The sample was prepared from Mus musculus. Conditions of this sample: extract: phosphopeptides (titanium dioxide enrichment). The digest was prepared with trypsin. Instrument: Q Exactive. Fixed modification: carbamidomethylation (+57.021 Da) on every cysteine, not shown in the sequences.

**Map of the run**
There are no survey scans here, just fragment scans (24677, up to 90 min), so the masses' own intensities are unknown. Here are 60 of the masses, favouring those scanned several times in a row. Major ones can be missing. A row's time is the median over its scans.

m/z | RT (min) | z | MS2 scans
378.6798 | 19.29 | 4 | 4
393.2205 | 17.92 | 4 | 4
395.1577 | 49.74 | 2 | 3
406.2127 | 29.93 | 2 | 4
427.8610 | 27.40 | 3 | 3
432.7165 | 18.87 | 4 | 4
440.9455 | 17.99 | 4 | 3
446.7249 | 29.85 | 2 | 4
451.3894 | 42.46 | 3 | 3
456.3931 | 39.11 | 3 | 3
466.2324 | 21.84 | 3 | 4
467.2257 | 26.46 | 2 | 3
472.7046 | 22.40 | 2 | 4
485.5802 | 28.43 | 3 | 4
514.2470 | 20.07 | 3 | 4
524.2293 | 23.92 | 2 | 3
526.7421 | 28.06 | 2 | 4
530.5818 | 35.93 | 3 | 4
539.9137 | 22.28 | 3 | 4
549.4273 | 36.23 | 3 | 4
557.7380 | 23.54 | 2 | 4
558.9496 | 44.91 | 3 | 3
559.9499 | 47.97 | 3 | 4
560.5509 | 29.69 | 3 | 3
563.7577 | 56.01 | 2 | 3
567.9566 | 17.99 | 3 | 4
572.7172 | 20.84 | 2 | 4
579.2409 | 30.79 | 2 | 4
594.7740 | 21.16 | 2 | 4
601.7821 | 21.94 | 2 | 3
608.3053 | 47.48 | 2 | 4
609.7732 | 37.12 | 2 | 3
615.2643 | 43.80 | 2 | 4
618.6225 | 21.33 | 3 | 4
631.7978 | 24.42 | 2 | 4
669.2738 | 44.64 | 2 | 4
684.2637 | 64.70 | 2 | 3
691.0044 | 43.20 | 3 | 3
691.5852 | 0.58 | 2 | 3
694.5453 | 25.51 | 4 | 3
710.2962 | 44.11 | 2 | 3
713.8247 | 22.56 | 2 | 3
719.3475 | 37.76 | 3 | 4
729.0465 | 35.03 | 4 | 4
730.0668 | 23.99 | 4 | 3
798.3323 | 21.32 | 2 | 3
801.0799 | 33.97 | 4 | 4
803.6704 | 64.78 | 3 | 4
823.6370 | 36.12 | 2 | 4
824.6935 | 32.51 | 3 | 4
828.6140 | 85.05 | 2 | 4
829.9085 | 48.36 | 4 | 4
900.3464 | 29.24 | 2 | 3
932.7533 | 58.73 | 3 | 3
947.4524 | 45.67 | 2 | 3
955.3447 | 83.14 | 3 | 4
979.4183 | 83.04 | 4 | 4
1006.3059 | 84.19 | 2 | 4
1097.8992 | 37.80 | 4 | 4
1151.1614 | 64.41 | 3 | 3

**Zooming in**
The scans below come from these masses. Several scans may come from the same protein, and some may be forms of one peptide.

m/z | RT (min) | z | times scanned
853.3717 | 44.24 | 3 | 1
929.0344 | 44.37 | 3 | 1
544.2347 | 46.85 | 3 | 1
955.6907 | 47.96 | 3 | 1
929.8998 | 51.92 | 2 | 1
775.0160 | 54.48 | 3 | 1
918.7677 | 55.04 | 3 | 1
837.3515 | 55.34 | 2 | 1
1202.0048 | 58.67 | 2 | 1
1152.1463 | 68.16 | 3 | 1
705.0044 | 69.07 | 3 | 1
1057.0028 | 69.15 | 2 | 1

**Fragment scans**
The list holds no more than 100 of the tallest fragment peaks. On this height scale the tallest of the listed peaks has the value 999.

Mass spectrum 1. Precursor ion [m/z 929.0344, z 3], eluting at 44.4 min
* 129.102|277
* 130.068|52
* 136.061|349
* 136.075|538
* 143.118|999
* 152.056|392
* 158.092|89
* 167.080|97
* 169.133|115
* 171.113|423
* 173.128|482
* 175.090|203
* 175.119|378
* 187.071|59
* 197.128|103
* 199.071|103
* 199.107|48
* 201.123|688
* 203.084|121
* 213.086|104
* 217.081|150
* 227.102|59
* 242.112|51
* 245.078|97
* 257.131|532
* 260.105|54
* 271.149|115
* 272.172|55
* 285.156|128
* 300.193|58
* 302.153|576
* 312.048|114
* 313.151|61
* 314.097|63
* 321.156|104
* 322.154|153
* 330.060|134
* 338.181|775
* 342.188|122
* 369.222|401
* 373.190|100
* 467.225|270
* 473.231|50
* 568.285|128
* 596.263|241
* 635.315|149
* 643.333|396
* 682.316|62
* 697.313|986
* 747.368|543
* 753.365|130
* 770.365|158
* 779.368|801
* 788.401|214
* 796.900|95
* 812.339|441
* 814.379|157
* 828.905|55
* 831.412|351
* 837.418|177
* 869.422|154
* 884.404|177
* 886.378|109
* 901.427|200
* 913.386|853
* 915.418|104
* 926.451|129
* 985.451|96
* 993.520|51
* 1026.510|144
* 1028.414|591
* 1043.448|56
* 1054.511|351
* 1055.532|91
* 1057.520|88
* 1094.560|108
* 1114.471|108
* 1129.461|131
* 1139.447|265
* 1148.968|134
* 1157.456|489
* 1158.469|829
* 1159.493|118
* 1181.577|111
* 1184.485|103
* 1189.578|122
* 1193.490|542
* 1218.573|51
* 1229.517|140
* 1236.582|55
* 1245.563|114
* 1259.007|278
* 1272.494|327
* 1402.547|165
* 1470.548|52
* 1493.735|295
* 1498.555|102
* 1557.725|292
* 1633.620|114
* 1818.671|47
Best hit: GLMAGGRPEGQYS[+79.9663]EDEDTDTEEYR (confident)
Protein: Chaperone Ric-8A (Ric8a, Q3TIR3)
Fragment matches: 175.119 is y1, 338.181 is y2, 467.225 is y3, 596.263 is y4, 697.313 is y5, 812.339 is y6, 913.386 is y7, 1028.414 is y8, 1157.456 is y9, 1272.494 is y10, 171.113 is b2, 302.153 is b3, 373.190 is b4, 643.333 is b7, 869.422 is b9, 926.451 is b10, 1054.511 is b11, 158.092 is y1-NH3, 321.156 is y2-NH3, 1139.447 is y9-H2O, 1470.548 is y12-H3PO4, 1633.620 is y13-H3PO4, 1129.461 is y19-H3PO4^2, 1193.490 is y21-H3PO4^2, 1259.007 is y22-H3PO4^2, 143.118 is a2, 1026.510 is a11, 175.090 is internal-MA-CO, 187.071 is internal-EG, 199.071 is internal-DT-H2O, 199.107 is internal-PE-CO, 203.084 is internal-MA, 217.081 is internal-DT, 227.102 is internal-PE, 245.078 is internal-ED, 260.105 is internal-MAG, 271.149 is internal-GGR, 342.188 is internal-AGGR, 136.075 is immonium Y

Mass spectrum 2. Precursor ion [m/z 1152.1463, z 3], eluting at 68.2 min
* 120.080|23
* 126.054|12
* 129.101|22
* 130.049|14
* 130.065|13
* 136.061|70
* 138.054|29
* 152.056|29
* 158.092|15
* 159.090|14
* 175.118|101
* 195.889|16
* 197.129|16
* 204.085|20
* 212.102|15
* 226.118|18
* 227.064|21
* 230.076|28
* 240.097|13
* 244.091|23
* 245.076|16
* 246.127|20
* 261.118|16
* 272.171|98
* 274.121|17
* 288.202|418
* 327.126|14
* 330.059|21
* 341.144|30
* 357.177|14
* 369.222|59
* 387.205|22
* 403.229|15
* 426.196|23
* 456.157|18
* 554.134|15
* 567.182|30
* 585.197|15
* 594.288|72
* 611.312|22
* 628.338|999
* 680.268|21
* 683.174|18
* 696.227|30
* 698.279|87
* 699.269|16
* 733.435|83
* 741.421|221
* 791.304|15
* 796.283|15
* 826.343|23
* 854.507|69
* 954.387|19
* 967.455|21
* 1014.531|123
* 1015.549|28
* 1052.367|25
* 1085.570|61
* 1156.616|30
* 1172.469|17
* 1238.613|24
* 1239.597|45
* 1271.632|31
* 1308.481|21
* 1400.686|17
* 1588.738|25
Best hit: no peptide assigned

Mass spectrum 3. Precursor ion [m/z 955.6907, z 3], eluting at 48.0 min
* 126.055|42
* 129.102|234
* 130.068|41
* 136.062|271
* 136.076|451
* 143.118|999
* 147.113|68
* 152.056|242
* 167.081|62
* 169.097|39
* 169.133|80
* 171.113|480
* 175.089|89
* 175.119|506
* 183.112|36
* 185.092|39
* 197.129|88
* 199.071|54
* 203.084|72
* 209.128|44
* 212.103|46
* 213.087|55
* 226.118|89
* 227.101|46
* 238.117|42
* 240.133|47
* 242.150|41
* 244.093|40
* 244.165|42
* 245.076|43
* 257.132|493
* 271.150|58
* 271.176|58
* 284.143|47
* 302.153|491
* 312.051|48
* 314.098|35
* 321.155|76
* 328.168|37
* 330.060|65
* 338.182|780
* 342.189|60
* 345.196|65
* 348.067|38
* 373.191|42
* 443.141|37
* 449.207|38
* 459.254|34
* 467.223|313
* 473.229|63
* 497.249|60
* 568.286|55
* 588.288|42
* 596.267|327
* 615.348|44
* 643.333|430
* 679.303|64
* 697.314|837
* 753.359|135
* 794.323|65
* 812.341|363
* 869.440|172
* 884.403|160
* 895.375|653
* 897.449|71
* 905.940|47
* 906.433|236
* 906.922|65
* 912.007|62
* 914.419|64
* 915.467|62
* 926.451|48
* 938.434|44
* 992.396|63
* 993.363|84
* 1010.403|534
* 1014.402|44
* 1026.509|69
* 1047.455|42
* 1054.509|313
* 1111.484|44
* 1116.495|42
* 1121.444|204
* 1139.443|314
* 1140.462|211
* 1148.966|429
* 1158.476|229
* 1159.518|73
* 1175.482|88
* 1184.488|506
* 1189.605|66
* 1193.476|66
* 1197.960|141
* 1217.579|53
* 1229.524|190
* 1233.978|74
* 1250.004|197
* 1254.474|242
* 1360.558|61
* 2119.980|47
Compared with scan 1, the neutral mass is about 79.97 Da heavier. The peaks in common include scan 1's b10, b11, y1, y2, y3, y4, y5 and y6. Moved by the same mass: scan 1's y7 to 993.363.
Best hit: GLMAGGRPEGQYS[+79.9663]EDEDT[+79.9663]DTEEYR (probable)
Protein: Chaperone Ric-8A (Ric8a, Q3TIR3)
Fragment matches: 175.119 is y1, 338.182 is y2, 467.223 is y3, 596.267 is y4, 697.314 is y5, 812.341 is y6, 993.363 is y7, 171.113 is b2, 302.153 is b3, 373.191 is b4, 643.333 is b7, 926.451 is b10, 1054.509 is b11, 1217.579 is b12, 321.155 is y2-NH3, 679.303 is y5-H2O, 794.323 is y6-H2O, 895.375 is y7-H3PO4, 1010.403 is y8-H3PO4, 1139.443 is y9-H3PO4, 1254.474 is y10-H3PO4, 1197.960 is y20-H3PO4^2, 284.143 is b3-H2O, 143.118 is a2, 345.196 is a4, 1026.509 is a11, 175.089 is internal-MA-CO, 203.084 is internal-MA, 227.101 is internal-PE, 245.076 is internal-ED, 271.150 is internal-GGR, 342.189 is internal-AGGR, 136.076 is immonium Y

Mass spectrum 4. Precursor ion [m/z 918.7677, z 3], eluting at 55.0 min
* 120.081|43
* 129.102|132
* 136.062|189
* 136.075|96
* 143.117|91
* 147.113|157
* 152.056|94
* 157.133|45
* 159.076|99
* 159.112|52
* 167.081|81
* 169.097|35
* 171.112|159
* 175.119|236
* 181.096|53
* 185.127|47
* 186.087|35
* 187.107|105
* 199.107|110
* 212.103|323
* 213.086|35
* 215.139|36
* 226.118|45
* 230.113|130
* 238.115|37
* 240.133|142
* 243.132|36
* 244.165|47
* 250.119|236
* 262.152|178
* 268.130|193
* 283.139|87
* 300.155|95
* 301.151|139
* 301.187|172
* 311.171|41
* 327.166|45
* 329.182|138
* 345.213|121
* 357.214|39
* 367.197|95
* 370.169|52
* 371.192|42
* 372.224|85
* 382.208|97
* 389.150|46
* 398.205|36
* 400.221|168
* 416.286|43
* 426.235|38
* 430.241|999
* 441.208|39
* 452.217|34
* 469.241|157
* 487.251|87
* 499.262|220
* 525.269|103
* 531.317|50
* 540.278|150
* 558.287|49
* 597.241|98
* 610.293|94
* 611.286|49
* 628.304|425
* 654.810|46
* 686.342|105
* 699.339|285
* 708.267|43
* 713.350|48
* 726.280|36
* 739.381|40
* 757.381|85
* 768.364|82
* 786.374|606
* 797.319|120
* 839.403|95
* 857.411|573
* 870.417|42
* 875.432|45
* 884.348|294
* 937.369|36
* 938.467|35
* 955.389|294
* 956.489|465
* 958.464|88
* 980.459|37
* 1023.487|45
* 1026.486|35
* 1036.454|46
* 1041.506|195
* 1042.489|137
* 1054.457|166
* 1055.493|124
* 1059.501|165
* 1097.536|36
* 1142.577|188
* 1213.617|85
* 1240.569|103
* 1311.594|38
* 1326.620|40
Best hit: GTAVASAQANSTPTSVASVVASAES[+79.9663]PASR (confident)
Protein: Transcriptional repressor p66 alpha (Gatad2a, Q8CHY6)
Fragment matches: 175.119 is y1, 262.152 is y2, 430.241 is y4, 597.241 is y5, 726.280 is y6, 797.319 is y7, 884.348 is y8, 955.389 is y9, 1054.457 is y10, 1240.569 is y12, 1311.594 is y13, 159.076 is b2, 230.113 is b3, 329.182 is b4, 400.221 is b5, 487.251 is b6, 558.287 is b7, 686.342 is b8, 757.381 is b9, 958.464 is b11, 1059.501 is b12, 499.262 is y5-H3PO4, 628.304 is y6-H3PO4, 708.267 is y6-H2O, 699.339 is y7-H3PO4, 786.374 is y8-H3PO4, 857.411 is y9-H3PO4, 937.369 is y9-H2O, 956.489 is y10-H3PO4, 1036.454 is y10-H2O, 1142.577 is y12-H3PO4, 1213.617 is y13-H3PO4, 839.403 is y17-H2O^2, 212.103 is b3-H2O, 311.171 is b4-H2O, 382.208 is b5-H2O, 469.241 is b6-H2O, 540.278 is b7-H2O, 739.381 is b9-H2O, 1041.506 is b12-H2O, 1042.489 is b12-NH3, 1326.620 is b15-H2O, 301.187 is a4, 372.224 is a5, 143.117 is internal-AV-CO, 159.112 is internal-SV-CO, 169.097 is internal-PA, 171.112 is internal-AV, 181.096 is internal-TP-H2O, 186.087 is internal-AN, 187.107 is internal-SV, 199.107 is internal-TP, 300.155 is internal-TPT, 357.214 is internal-VASV

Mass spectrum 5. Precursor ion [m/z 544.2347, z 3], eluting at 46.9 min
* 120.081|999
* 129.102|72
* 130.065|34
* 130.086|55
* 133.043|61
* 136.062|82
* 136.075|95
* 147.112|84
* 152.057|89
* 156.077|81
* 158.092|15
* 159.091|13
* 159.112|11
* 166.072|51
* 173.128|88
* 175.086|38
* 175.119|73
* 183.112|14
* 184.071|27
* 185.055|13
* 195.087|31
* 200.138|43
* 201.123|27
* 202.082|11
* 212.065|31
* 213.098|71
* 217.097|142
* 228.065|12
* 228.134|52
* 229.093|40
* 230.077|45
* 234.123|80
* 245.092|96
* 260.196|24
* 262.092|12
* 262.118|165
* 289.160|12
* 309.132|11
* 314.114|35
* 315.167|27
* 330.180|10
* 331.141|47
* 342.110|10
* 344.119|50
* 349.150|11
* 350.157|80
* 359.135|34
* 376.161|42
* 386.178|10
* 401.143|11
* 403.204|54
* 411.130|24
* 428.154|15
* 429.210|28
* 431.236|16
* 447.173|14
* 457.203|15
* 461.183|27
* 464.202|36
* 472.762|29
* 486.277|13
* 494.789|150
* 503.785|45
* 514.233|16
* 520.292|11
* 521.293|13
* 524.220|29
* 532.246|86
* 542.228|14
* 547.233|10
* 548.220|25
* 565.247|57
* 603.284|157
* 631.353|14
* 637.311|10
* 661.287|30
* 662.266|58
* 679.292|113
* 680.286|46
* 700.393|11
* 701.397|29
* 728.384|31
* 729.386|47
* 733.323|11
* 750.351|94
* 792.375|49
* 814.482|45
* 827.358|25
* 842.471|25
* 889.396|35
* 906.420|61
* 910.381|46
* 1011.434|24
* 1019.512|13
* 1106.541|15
Best hit: NDGGIYTCFAENNR (confident)
Protein: Contactin-1 (Cntn1, P12960)
Fragment matches: 175.119 is y1, 289.160 is y2, 403.204 is y3, 532.246 is y4, 603.284 is y5, 750.351 is y6, 910.381 is y7, 1011.434 is y8, 230.077 is b2, 344.119 is b4, 457.203 is b5, 158.092 is y1-NH3, 386.178 is y3-NH3, 514.233 is y4-H2O, 733.323 is y6-NH3, 212.065 is b2-H2O, 202.082 is a2, 429.210 is a5, 228.134 is internal-GGI, 120.081 is immonium F, 133.043 is immonium C(cam), 136.075 is immonium Y

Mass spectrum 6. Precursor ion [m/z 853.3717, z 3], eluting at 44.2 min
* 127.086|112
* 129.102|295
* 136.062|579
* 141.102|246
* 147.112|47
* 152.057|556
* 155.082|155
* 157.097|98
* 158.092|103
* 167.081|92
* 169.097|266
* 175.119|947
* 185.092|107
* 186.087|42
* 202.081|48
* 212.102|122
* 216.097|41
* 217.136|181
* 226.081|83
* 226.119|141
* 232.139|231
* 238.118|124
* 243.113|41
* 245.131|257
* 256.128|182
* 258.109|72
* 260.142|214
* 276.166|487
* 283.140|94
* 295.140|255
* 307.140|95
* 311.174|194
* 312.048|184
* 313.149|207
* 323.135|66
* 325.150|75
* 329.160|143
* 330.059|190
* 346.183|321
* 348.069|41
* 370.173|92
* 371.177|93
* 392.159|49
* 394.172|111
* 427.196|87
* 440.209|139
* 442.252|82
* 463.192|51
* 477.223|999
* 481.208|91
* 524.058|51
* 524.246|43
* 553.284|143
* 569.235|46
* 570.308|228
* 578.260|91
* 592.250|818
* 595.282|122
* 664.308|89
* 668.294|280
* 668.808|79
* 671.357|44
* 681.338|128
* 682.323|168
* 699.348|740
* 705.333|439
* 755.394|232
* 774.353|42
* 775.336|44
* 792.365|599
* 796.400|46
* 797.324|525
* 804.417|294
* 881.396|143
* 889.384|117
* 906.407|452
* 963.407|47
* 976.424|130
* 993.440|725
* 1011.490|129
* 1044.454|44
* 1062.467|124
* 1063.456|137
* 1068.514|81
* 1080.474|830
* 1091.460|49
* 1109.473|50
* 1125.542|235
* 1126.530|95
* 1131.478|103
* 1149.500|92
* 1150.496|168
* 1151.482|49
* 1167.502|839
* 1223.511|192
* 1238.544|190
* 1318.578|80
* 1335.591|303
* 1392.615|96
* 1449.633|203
Best hit: KMS[+79.9663]LQEPSQGGPASSSNSLDMNGR (confident)
Protein: Calcium/calmodulin-dependent protein kinase kinase 2 (Camkk2, Q8C078)
Fragment matches: 175.119 is y1, 232.139 is y2, 346.183 is y3, 477.223 is y4, 592.250 is y5, 705.333 is y6, 792.365 is y7, 906.407 is y8, 993.440 is y9, 1080.474 is y10, 1167.502 is y11, 1238.544 is y12, 1335.591 is y13, 1392.615 is y14, 1449.633 is y15, 881.396 is y18^2, 260.142 is b2, 797.324 is b6, 1109.473 is b9, 1223.511 is b11, 158.092 is y1-NH3, 774.353 is y7-H2O, 775.336 is y7-NH3, 889.384 is y8-NH3, 1062.467 is y10-H2O, 1149.500 is y11-H2O, 1318.578 is y13-NH3, 243.113 is b2-NH3, 329.160 is b3-H3PO4, 442.252 is b4-H3PO4, 570.308 is b5-H3PO4, 699.348 is b6-H3PO4, 796.400 is b7-H3PO4, 963.407 is b8-H2O, 1011.490 is b9-H3PO4, 1091.460 is b9-H2O, 1068.514 is b10-H3PO4, 1125.542 is b11-H3PO4, 127.086 is internal-GP-CO, 141.102 is internal-PA-CO, 155.082 is internal-GP, 157.097 is internal-PS-CO, 167.081 is internal-PS-H2O, 169.097 is internal-PA, 185.092 is internal-PS, 186.087 is internal-QG, 202.081 is internal-SN, 212.102 is internal-GGP, 216.097 is internal-SQ, 226.119 is internal-GPA, 238.118 is internal-PAS-H2O, 256.128 is internal-PAS, 258.109 is internal-QE, 283.140 is internal-GGPA, 295.140 is internal-PSQ-H2O, 313.149 is internal-PSQ, 370.173 is internal-PSQG, 427.196 is internal-PSQGG, 524.246 is internal-PSQGGP

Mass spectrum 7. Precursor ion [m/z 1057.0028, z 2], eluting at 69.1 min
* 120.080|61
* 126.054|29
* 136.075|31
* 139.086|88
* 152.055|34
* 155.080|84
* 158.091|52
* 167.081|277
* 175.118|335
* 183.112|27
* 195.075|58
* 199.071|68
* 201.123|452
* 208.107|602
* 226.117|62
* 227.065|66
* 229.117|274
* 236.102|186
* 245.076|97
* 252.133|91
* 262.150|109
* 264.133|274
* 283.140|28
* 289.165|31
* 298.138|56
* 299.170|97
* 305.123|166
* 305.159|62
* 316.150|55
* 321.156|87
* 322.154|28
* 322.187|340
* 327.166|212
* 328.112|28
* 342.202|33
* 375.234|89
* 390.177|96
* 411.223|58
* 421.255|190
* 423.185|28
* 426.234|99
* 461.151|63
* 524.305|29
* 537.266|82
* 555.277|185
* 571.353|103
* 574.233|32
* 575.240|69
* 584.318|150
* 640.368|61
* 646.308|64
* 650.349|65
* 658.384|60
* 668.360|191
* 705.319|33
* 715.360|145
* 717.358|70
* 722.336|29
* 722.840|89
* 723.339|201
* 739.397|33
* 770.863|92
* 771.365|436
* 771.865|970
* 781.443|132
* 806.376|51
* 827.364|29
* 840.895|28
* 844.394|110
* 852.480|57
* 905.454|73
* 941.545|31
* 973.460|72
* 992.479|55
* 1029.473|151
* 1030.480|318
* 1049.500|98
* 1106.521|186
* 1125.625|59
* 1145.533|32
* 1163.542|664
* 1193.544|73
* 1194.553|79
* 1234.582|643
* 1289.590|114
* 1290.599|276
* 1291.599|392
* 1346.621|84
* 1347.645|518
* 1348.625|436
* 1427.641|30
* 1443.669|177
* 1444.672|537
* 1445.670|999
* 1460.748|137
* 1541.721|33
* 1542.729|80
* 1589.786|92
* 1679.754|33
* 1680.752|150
Best hit: S[+79.9663]GSIVELLAGGGSSCSPVLSR (likely) / SGS[+79.9663]IVELLAGGGSSCSPVLSR (unlikely)
Protein: Huntingtin (Htt, P42859)
Fragment matches, taking the likeliest candidate: 175.118 is y1, 262.150 is y2, 375.234 is y3, 571.353 is y5, 658.384 is y6, 905.454 is y8, 992.479 is y9, 1049.500 is y10, 1106.521 is y11, 1163.542 is y12, 1234.582 is y13, 1460.748 is y15, 1589.786 is y16, 158.091 is y1-NH3, 640.368 is y6-H2O, 1145.533 is y12-H2O, 327.166 is b4-H3PO4, 426.234 is b5-H3PO4, 555.277 is b6-H3PO4, 668.360 is b7-H3PO4, 781.443 is b8-H3PO4, 852.480 is b9-H3PO4, 1444.672 is b16-H3PO4, 1541.721 is b17-H3PO4, 299.170 is internal-LAGG, 342.202 is internal-IVE

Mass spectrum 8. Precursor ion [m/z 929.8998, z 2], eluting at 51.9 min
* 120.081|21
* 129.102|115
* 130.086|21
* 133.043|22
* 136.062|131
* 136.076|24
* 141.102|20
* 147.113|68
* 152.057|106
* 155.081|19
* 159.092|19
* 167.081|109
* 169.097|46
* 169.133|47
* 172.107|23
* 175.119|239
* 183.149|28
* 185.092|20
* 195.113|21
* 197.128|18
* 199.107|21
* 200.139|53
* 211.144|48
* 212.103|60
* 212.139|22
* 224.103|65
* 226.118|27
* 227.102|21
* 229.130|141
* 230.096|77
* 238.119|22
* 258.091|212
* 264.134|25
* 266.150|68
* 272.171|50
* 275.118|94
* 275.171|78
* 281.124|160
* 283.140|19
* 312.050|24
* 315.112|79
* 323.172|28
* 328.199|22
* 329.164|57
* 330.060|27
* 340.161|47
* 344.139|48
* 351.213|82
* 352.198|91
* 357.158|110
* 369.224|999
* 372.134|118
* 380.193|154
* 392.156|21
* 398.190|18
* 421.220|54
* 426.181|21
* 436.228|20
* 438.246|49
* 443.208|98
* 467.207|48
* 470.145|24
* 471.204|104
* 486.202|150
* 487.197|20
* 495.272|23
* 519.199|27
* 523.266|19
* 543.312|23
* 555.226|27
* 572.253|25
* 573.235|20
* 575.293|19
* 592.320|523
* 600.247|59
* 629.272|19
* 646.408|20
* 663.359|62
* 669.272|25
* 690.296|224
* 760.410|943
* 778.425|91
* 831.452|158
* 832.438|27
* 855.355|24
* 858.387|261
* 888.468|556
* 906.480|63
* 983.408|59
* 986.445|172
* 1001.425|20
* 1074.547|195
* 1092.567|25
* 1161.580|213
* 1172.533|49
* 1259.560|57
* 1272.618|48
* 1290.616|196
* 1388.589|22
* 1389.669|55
Best hit: GGPCVESWGAPAPGS[+79.9663]PPR (confident)
Protein: Calcium/calmodulin-dependent protein kinase kinase 2 (Camkk2, Q8C078)
Fragment matches: 175.119 is y1, 272.171 is y2, 369.224 is y3, 690.296 is y6, 858.387 is y8, 986.445 is y10, 1172.533 is y11, 1259.560 is y12, 1388.589 is y13, 212.103 is b3, 372.134 is b4, 471.204 is b5, 600.247 is b6, 1001.425 is b10, 351.213 is y3-H2O, 352.198 is y3-NH3, 438.246 is y4-H3PO4, 519.199 is y4-NH3, 495.272 is y5-H3PO4, 592.320 is y6-H3PO4, 663.359 is y7-H3PO4, 760.410 is y8-H3PO4, 831.452 is y9-H3PO4, 888.468 is y10-H3PO4, 1074.547 is y11-H3PO4, 1161.580 is y12-H3PO4, 1290.616 is y13-H3PO4, 669.272 is b7-H2O, 855.355 is b8-H2O, 983.408 is b10-H2O, 344.139 is a4, 443.208 is a5, 572.253 is a6, 141.102 is internal-AP-CO, 155.081 is internal-GP, 169.097 is internal-AP, 195.113 is internal-PP, 226.118 is internal-GAP, 230.096 is internal-PC-CO, 258.091 is internal-PC, 266.150 is internal-PAP, 315.112 is internal-GPC, 323.172 is internal-PAPG, 357.158 is internal-PCV, 486.202 is internal-PCVE, 573.235 is internal-PCVES, 133.043 is immonium C(cam), 159.092 is immonium W

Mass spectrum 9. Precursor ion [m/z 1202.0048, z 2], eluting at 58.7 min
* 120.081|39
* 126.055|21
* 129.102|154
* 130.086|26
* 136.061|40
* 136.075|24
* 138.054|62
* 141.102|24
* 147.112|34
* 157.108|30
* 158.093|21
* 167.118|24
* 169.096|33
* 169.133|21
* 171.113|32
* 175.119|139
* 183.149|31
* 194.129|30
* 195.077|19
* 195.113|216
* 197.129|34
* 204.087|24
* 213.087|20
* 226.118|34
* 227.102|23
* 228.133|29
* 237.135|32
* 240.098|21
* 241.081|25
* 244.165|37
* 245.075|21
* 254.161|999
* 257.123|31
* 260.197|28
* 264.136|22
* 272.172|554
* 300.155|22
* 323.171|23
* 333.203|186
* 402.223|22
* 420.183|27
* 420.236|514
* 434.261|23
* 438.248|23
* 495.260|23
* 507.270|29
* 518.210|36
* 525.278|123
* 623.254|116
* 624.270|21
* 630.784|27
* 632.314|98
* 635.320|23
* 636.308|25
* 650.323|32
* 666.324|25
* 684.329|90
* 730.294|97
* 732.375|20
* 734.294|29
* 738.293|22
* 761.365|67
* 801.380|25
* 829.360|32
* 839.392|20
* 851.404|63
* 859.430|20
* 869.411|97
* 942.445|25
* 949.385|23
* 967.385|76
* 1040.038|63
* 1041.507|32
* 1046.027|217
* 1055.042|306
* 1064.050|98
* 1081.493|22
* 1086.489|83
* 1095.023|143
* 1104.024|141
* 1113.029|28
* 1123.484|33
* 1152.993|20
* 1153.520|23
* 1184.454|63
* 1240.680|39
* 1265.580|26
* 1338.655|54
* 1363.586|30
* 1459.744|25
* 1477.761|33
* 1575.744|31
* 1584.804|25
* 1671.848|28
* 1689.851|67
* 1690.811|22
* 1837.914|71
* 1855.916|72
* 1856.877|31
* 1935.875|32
Best hit: RPPS[+79.9663]PDVIVLS[+79.9663]DSEQPSS[+79.9663]PR (probable)
Protein: Transcriptional repressor p66 alpha (Gatad2a, Q8CHY6)
Fragment matches: 175.119 is y1, 272.172 is y2, 623.254 is y5, 967.385 is y8, 254.161 is b2, 518.210 is b4, 730.294 is b6, 829.360 is b7, 942.445 is b8, 1041.507 is b9, 157.108 is y1-H2O, 158.093 is y1-NH3, 525.278 is y5-H3PO4, 869.411 is y8-H3PO4, 949.385 is y8-H2O, 1363.586 is y12-H3PO4, 1575.744 is y14-H3PO4, 237.135 is b2-NH3, 333.203 is b3-H2O, 420.236 is b4-H3PO4, 632.314 is b6-H3PO4, 1338.655 is b12-H3PO4, 167.118 is internal-PP-CO, 195.113 is internal-PP, 213.087 is internal-PD, 226.118 is internal-QP

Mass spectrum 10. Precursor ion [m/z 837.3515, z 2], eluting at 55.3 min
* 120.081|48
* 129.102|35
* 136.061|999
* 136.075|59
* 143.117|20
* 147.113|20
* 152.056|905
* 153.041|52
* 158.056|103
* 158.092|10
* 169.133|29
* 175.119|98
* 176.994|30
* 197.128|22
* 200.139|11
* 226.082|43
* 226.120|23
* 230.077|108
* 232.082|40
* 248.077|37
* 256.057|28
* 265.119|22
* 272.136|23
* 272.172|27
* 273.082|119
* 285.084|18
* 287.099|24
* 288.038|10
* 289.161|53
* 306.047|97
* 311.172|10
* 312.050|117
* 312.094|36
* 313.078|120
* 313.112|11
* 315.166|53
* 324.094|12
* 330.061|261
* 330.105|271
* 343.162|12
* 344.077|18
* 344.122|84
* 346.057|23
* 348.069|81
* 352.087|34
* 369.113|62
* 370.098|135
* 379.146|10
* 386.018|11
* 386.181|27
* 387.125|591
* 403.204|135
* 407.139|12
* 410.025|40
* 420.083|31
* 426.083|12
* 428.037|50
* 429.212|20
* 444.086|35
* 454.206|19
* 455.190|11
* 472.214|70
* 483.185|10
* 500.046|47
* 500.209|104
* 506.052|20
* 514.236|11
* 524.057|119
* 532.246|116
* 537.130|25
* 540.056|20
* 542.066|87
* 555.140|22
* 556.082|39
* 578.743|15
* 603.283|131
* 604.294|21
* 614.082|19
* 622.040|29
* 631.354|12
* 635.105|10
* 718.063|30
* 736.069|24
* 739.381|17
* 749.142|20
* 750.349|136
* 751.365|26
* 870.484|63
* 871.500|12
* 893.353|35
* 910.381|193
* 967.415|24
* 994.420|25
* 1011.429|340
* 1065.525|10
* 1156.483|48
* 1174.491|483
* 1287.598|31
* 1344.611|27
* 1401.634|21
Against scan 5, the neutral mass is about 43.01 Da heavier. Shared peaks include that scan's y1, y2, y3, y4, y5, y6, y7 and y8. Shifted by that mass: that scan's b2 to 273.082, b4 to 387.125, b5 to 500.209.
Best hit: [+43.0058]-NDGGIYTCFAENNR (probable)
Protein: Contactin-1 (Cntn1, P12960)
Fragment matches: 175.119 is y1, 289.161 is y2, 403.204 is y3, 532.246 is y4, 603.283 is y5, 750.349 is y6, 910.381 is y7, 1011.429 is y8, 1174.491 is y9, 158.056 is b1, 273.082 is b2, 330.105 is b3, 387.125 is b4, 500.209 is b5, 158.092 is y1-NH3, 272.136 is y2-NH3, 386.181 is y3-NH3, 514.236 is y4-H2O, 893.353 is y7-NH3, 1156.483 is y9-H2O, 578.743 is y9-H2O^2, 256.057 is b2-NH3, 312.094 is b3-H2O, 313.078 is b3-NH3, 369.113 is b4-H2O, 370.098 is b4-NH3, 483.185 is b5-NH3, 472.214 is a5, 230.077 is internal-DGG, 265.119 is internal-YT, 343.162 is internal-DGGI, 379.146 is internal-CFA, 120.081 is immonium F, 136.075 is immonium Y

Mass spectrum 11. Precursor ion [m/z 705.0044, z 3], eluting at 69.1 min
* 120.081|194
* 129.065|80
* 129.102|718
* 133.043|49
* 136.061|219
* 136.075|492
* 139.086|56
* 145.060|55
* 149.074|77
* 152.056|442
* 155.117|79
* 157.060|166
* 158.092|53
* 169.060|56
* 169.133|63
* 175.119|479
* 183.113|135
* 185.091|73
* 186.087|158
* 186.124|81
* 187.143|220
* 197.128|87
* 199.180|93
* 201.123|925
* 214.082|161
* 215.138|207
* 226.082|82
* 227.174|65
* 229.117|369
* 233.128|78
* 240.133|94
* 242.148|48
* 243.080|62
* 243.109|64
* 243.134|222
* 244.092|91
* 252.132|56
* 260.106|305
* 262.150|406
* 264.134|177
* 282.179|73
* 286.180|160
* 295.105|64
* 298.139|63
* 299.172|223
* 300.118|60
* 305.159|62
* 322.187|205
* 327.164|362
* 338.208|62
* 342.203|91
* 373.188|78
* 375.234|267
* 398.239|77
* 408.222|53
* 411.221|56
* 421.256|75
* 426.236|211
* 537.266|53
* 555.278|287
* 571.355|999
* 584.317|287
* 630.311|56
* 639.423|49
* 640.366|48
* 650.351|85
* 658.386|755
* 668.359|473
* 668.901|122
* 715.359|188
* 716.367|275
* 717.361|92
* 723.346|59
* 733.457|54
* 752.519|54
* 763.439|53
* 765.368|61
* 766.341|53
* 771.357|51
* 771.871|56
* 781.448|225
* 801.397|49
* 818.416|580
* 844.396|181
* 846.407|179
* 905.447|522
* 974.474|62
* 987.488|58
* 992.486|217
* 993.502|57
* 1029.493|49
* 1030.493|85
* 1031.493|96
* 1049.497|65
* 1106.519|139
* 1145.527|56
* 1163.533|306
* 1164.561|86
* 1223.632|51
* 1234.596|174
Best hit: SGS[+79.9663]IVELLAGGGSSCSPVLSR (probable) / S[+79.9663]GSIVELLAGGGSSCSPVLSR (unlikely)
Protein: Huntingtin (Htt, P42859)
Fragment matches, taking the likeliest candidate: 175.119 is y1, 262.150 is y2, 375.234 is y3, 571.355 is y5, 286.180 is y5^2, 658.386 is y6, 818.416 is y7, 905.447 is y8, 992.486 is y9, 1049.497 is y10, 1106.519 is y11, 1163.533 is y12, 1234.596 is y13, 145.060 is b2, 766.341 is b7, 158.092 is y1-NH3, 640.366 is y6-H2O, 801.397 is y7-NH3, 974.474 is y9-H2O, 1031.493 is y10-H2O, 1145.527 is y12-H2O, 214.082 is b3-H3PO4, 327.164 is b4-H3PO4, 426.236 is b5-H3PO4, 555.278 is b6-H3PO4, 668.359 is b7-H3PO4, 781.448 is b8-H3PO4, 129.065 is internal-AG, 169.133 is internal-PV-CO, 183.113 is internal-LS-H2O, 185.091 is internal-SP, 186.087 is internal-AGG, 197.128 is internal-PV, 199.180 is internal-LL-CO, 201.123 is internal-LS, 215.138 is internal-EL-CO, 227.174 is internal-LL, 229.117 is internal-VE, 242.148 is internal-LAG, 243.109 is internal-AGGG, 243.134 is internal-EL, 299.172 is internal-LAGG, 342.203 is internal-IVE, 133.043 is immonium C(cam)

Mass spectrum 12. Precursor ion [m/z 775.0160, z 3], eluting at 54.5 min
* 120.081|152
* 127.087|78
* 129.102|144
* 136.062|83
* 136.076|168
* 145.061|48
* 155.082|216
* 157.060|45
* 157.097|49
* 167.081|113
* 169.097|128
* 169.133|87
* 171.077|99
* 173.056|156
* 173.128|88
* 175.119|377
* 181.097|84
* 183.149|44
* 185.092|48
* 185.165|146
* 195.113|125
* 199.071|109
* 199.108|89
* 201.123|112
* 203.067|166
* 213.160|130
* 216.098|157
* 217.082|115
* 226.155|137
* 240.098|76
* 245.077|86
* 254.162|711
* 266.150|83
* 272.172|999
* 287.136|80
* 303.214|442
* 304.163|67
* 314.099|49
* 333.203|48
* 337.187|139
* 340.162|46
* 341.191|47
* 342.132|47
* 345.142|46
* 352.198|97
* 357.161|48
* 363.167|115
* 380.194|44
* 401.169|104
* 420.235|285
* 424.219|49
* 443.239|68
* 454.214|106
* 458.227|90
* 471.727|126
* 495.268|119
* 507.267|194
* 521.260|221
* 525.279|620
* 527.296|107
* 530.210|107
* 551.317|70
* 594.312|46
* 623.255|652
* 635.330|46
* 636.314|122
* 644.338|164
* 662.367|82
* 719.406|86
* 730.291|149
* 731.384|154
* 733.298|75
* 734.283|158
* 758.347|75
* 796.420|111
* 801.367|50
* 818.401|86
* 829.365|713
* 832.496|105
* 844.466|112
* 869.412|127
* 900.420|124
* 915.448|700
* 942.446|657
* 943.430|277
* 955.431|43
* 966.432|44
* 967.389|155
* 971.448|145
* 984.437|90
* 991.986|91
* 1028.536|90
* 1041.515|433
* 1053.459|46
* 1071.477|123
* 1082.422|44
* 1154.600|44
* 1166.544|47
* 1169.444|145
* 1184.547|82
Against scan 9, this peptide measures about 79.97 Da lighter. Recurring here: scan 9's b6, b7, b8, b9, y1, y2, y5 and y8.
Best hit: RPPS[+79.9663]PDVIVLSDSEQPSS[+79.9663]PR (probable)
Protein: Transcriptional repressor p66 alpha (Gatad2a, Q8CHY6)
Fragment matches: 175.119 is y1, 272.172 is y2, 623.255 is y5, 967.389 is y8, 1082.422 is y9, 1169.444 is y10, 254.162 is b2, 730.291 is b6, 829.365 is b7, 942.446 is b8, 471.727 is b8^2, 1041.515 is b9, 521.260 is b9^2, 1154.600 is b10, 341.191 is y3-H3PO4, 525.279 is y5-H3PO4, 733.298 is y6-H2O, 734.283 is y6-NH3, 869.412 is y8-H3PO4, 984.437 is y9-H3PO4, 1071.477 is y10-H3PO4, 1184.547 is y11-H3PO4, 333.203 is b3-H2O, 420.235 is b4-H3PO4, 731.384 is b7-H3PO4, 844.466 is b8-H3PO4, 801.367 is a7, 157.097 is internal-PS-CO, 167.081 is internal-PS-H2O, 173.128 is internal-LS-CO, 185.092 is internal-PS, 185.165 is internal-VI-CO, 195.113 is internal-PP, 199.071 is internal-SE-H2O, 201.123 is internal-LS, 203.067 is internal-SD, 213.160 is internal-VI, 217.082 is internal-SE, 345.142 is internal-SEQ

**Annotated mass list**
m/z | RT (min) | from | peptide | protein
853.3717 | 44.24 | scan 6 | KMS[+79.9663]LQEPSQGGPASSSNSLDMNGR | Camkk2
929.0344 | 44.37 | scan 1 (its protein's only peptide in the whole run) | GLMAGGRPEGQYS[+79.9663]EDEDTDTEEYR | Ric8a (rests on one peptide)
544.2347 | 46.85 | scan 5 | NDGGIYTCFAENNR | Cntn1
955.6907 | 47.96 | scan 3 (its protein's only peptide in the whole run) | GLMAGGRPEGQYS[+79.9663]EDEDT[+79.9663]DTEEYR | Ric8a (rests on one peptide)
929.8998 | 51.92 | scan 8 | GGPCVESWGAPAPGS[+79.9663]PPR | Camkk2
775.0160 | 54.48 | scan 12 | RPPS[+79.9663]PDVIVLSDSEQPSS[+79.9663]PR | Gatad2a
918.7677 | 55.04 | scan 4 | GTAVASAQANSTPTSVASVVASAES[+79.9663]PASR | Gatad2a
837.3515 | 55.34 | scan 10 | [+43.0058]-NDGGIYTCFAENNR | Cntn1
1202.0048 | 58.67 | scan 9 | RPPS[+79.9663]PDVIVLS[+79.9663]DSEQPSS[+79.9663]PR | Gatad2a
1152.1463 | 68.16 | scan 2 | unknown | -
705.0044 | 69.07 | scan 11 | SGS[+79.9663]IVELLAGGGSSCSPVLSR (site uncertain) | Htt
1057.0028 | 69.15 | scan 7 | S[+79.9663]GSIVELLAGGGSSCSPVLSR (site uncertain) | Htt

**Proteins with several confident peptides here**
- Scans 4, 9 and 12: 2 peptides of Transcriptional repressor p66 alpha (Gatad2a, Q8CHY6). These scans cover residues 93-112 and 311-339 of its 629 residues.
- Scans 6 and 8: 2 peptides of Calcium/calmodulin-dependent protein kinase kinase 2 (Camkk2, Q8C078). These scans cover residues 97-120 and 558-575 of its 588 residues.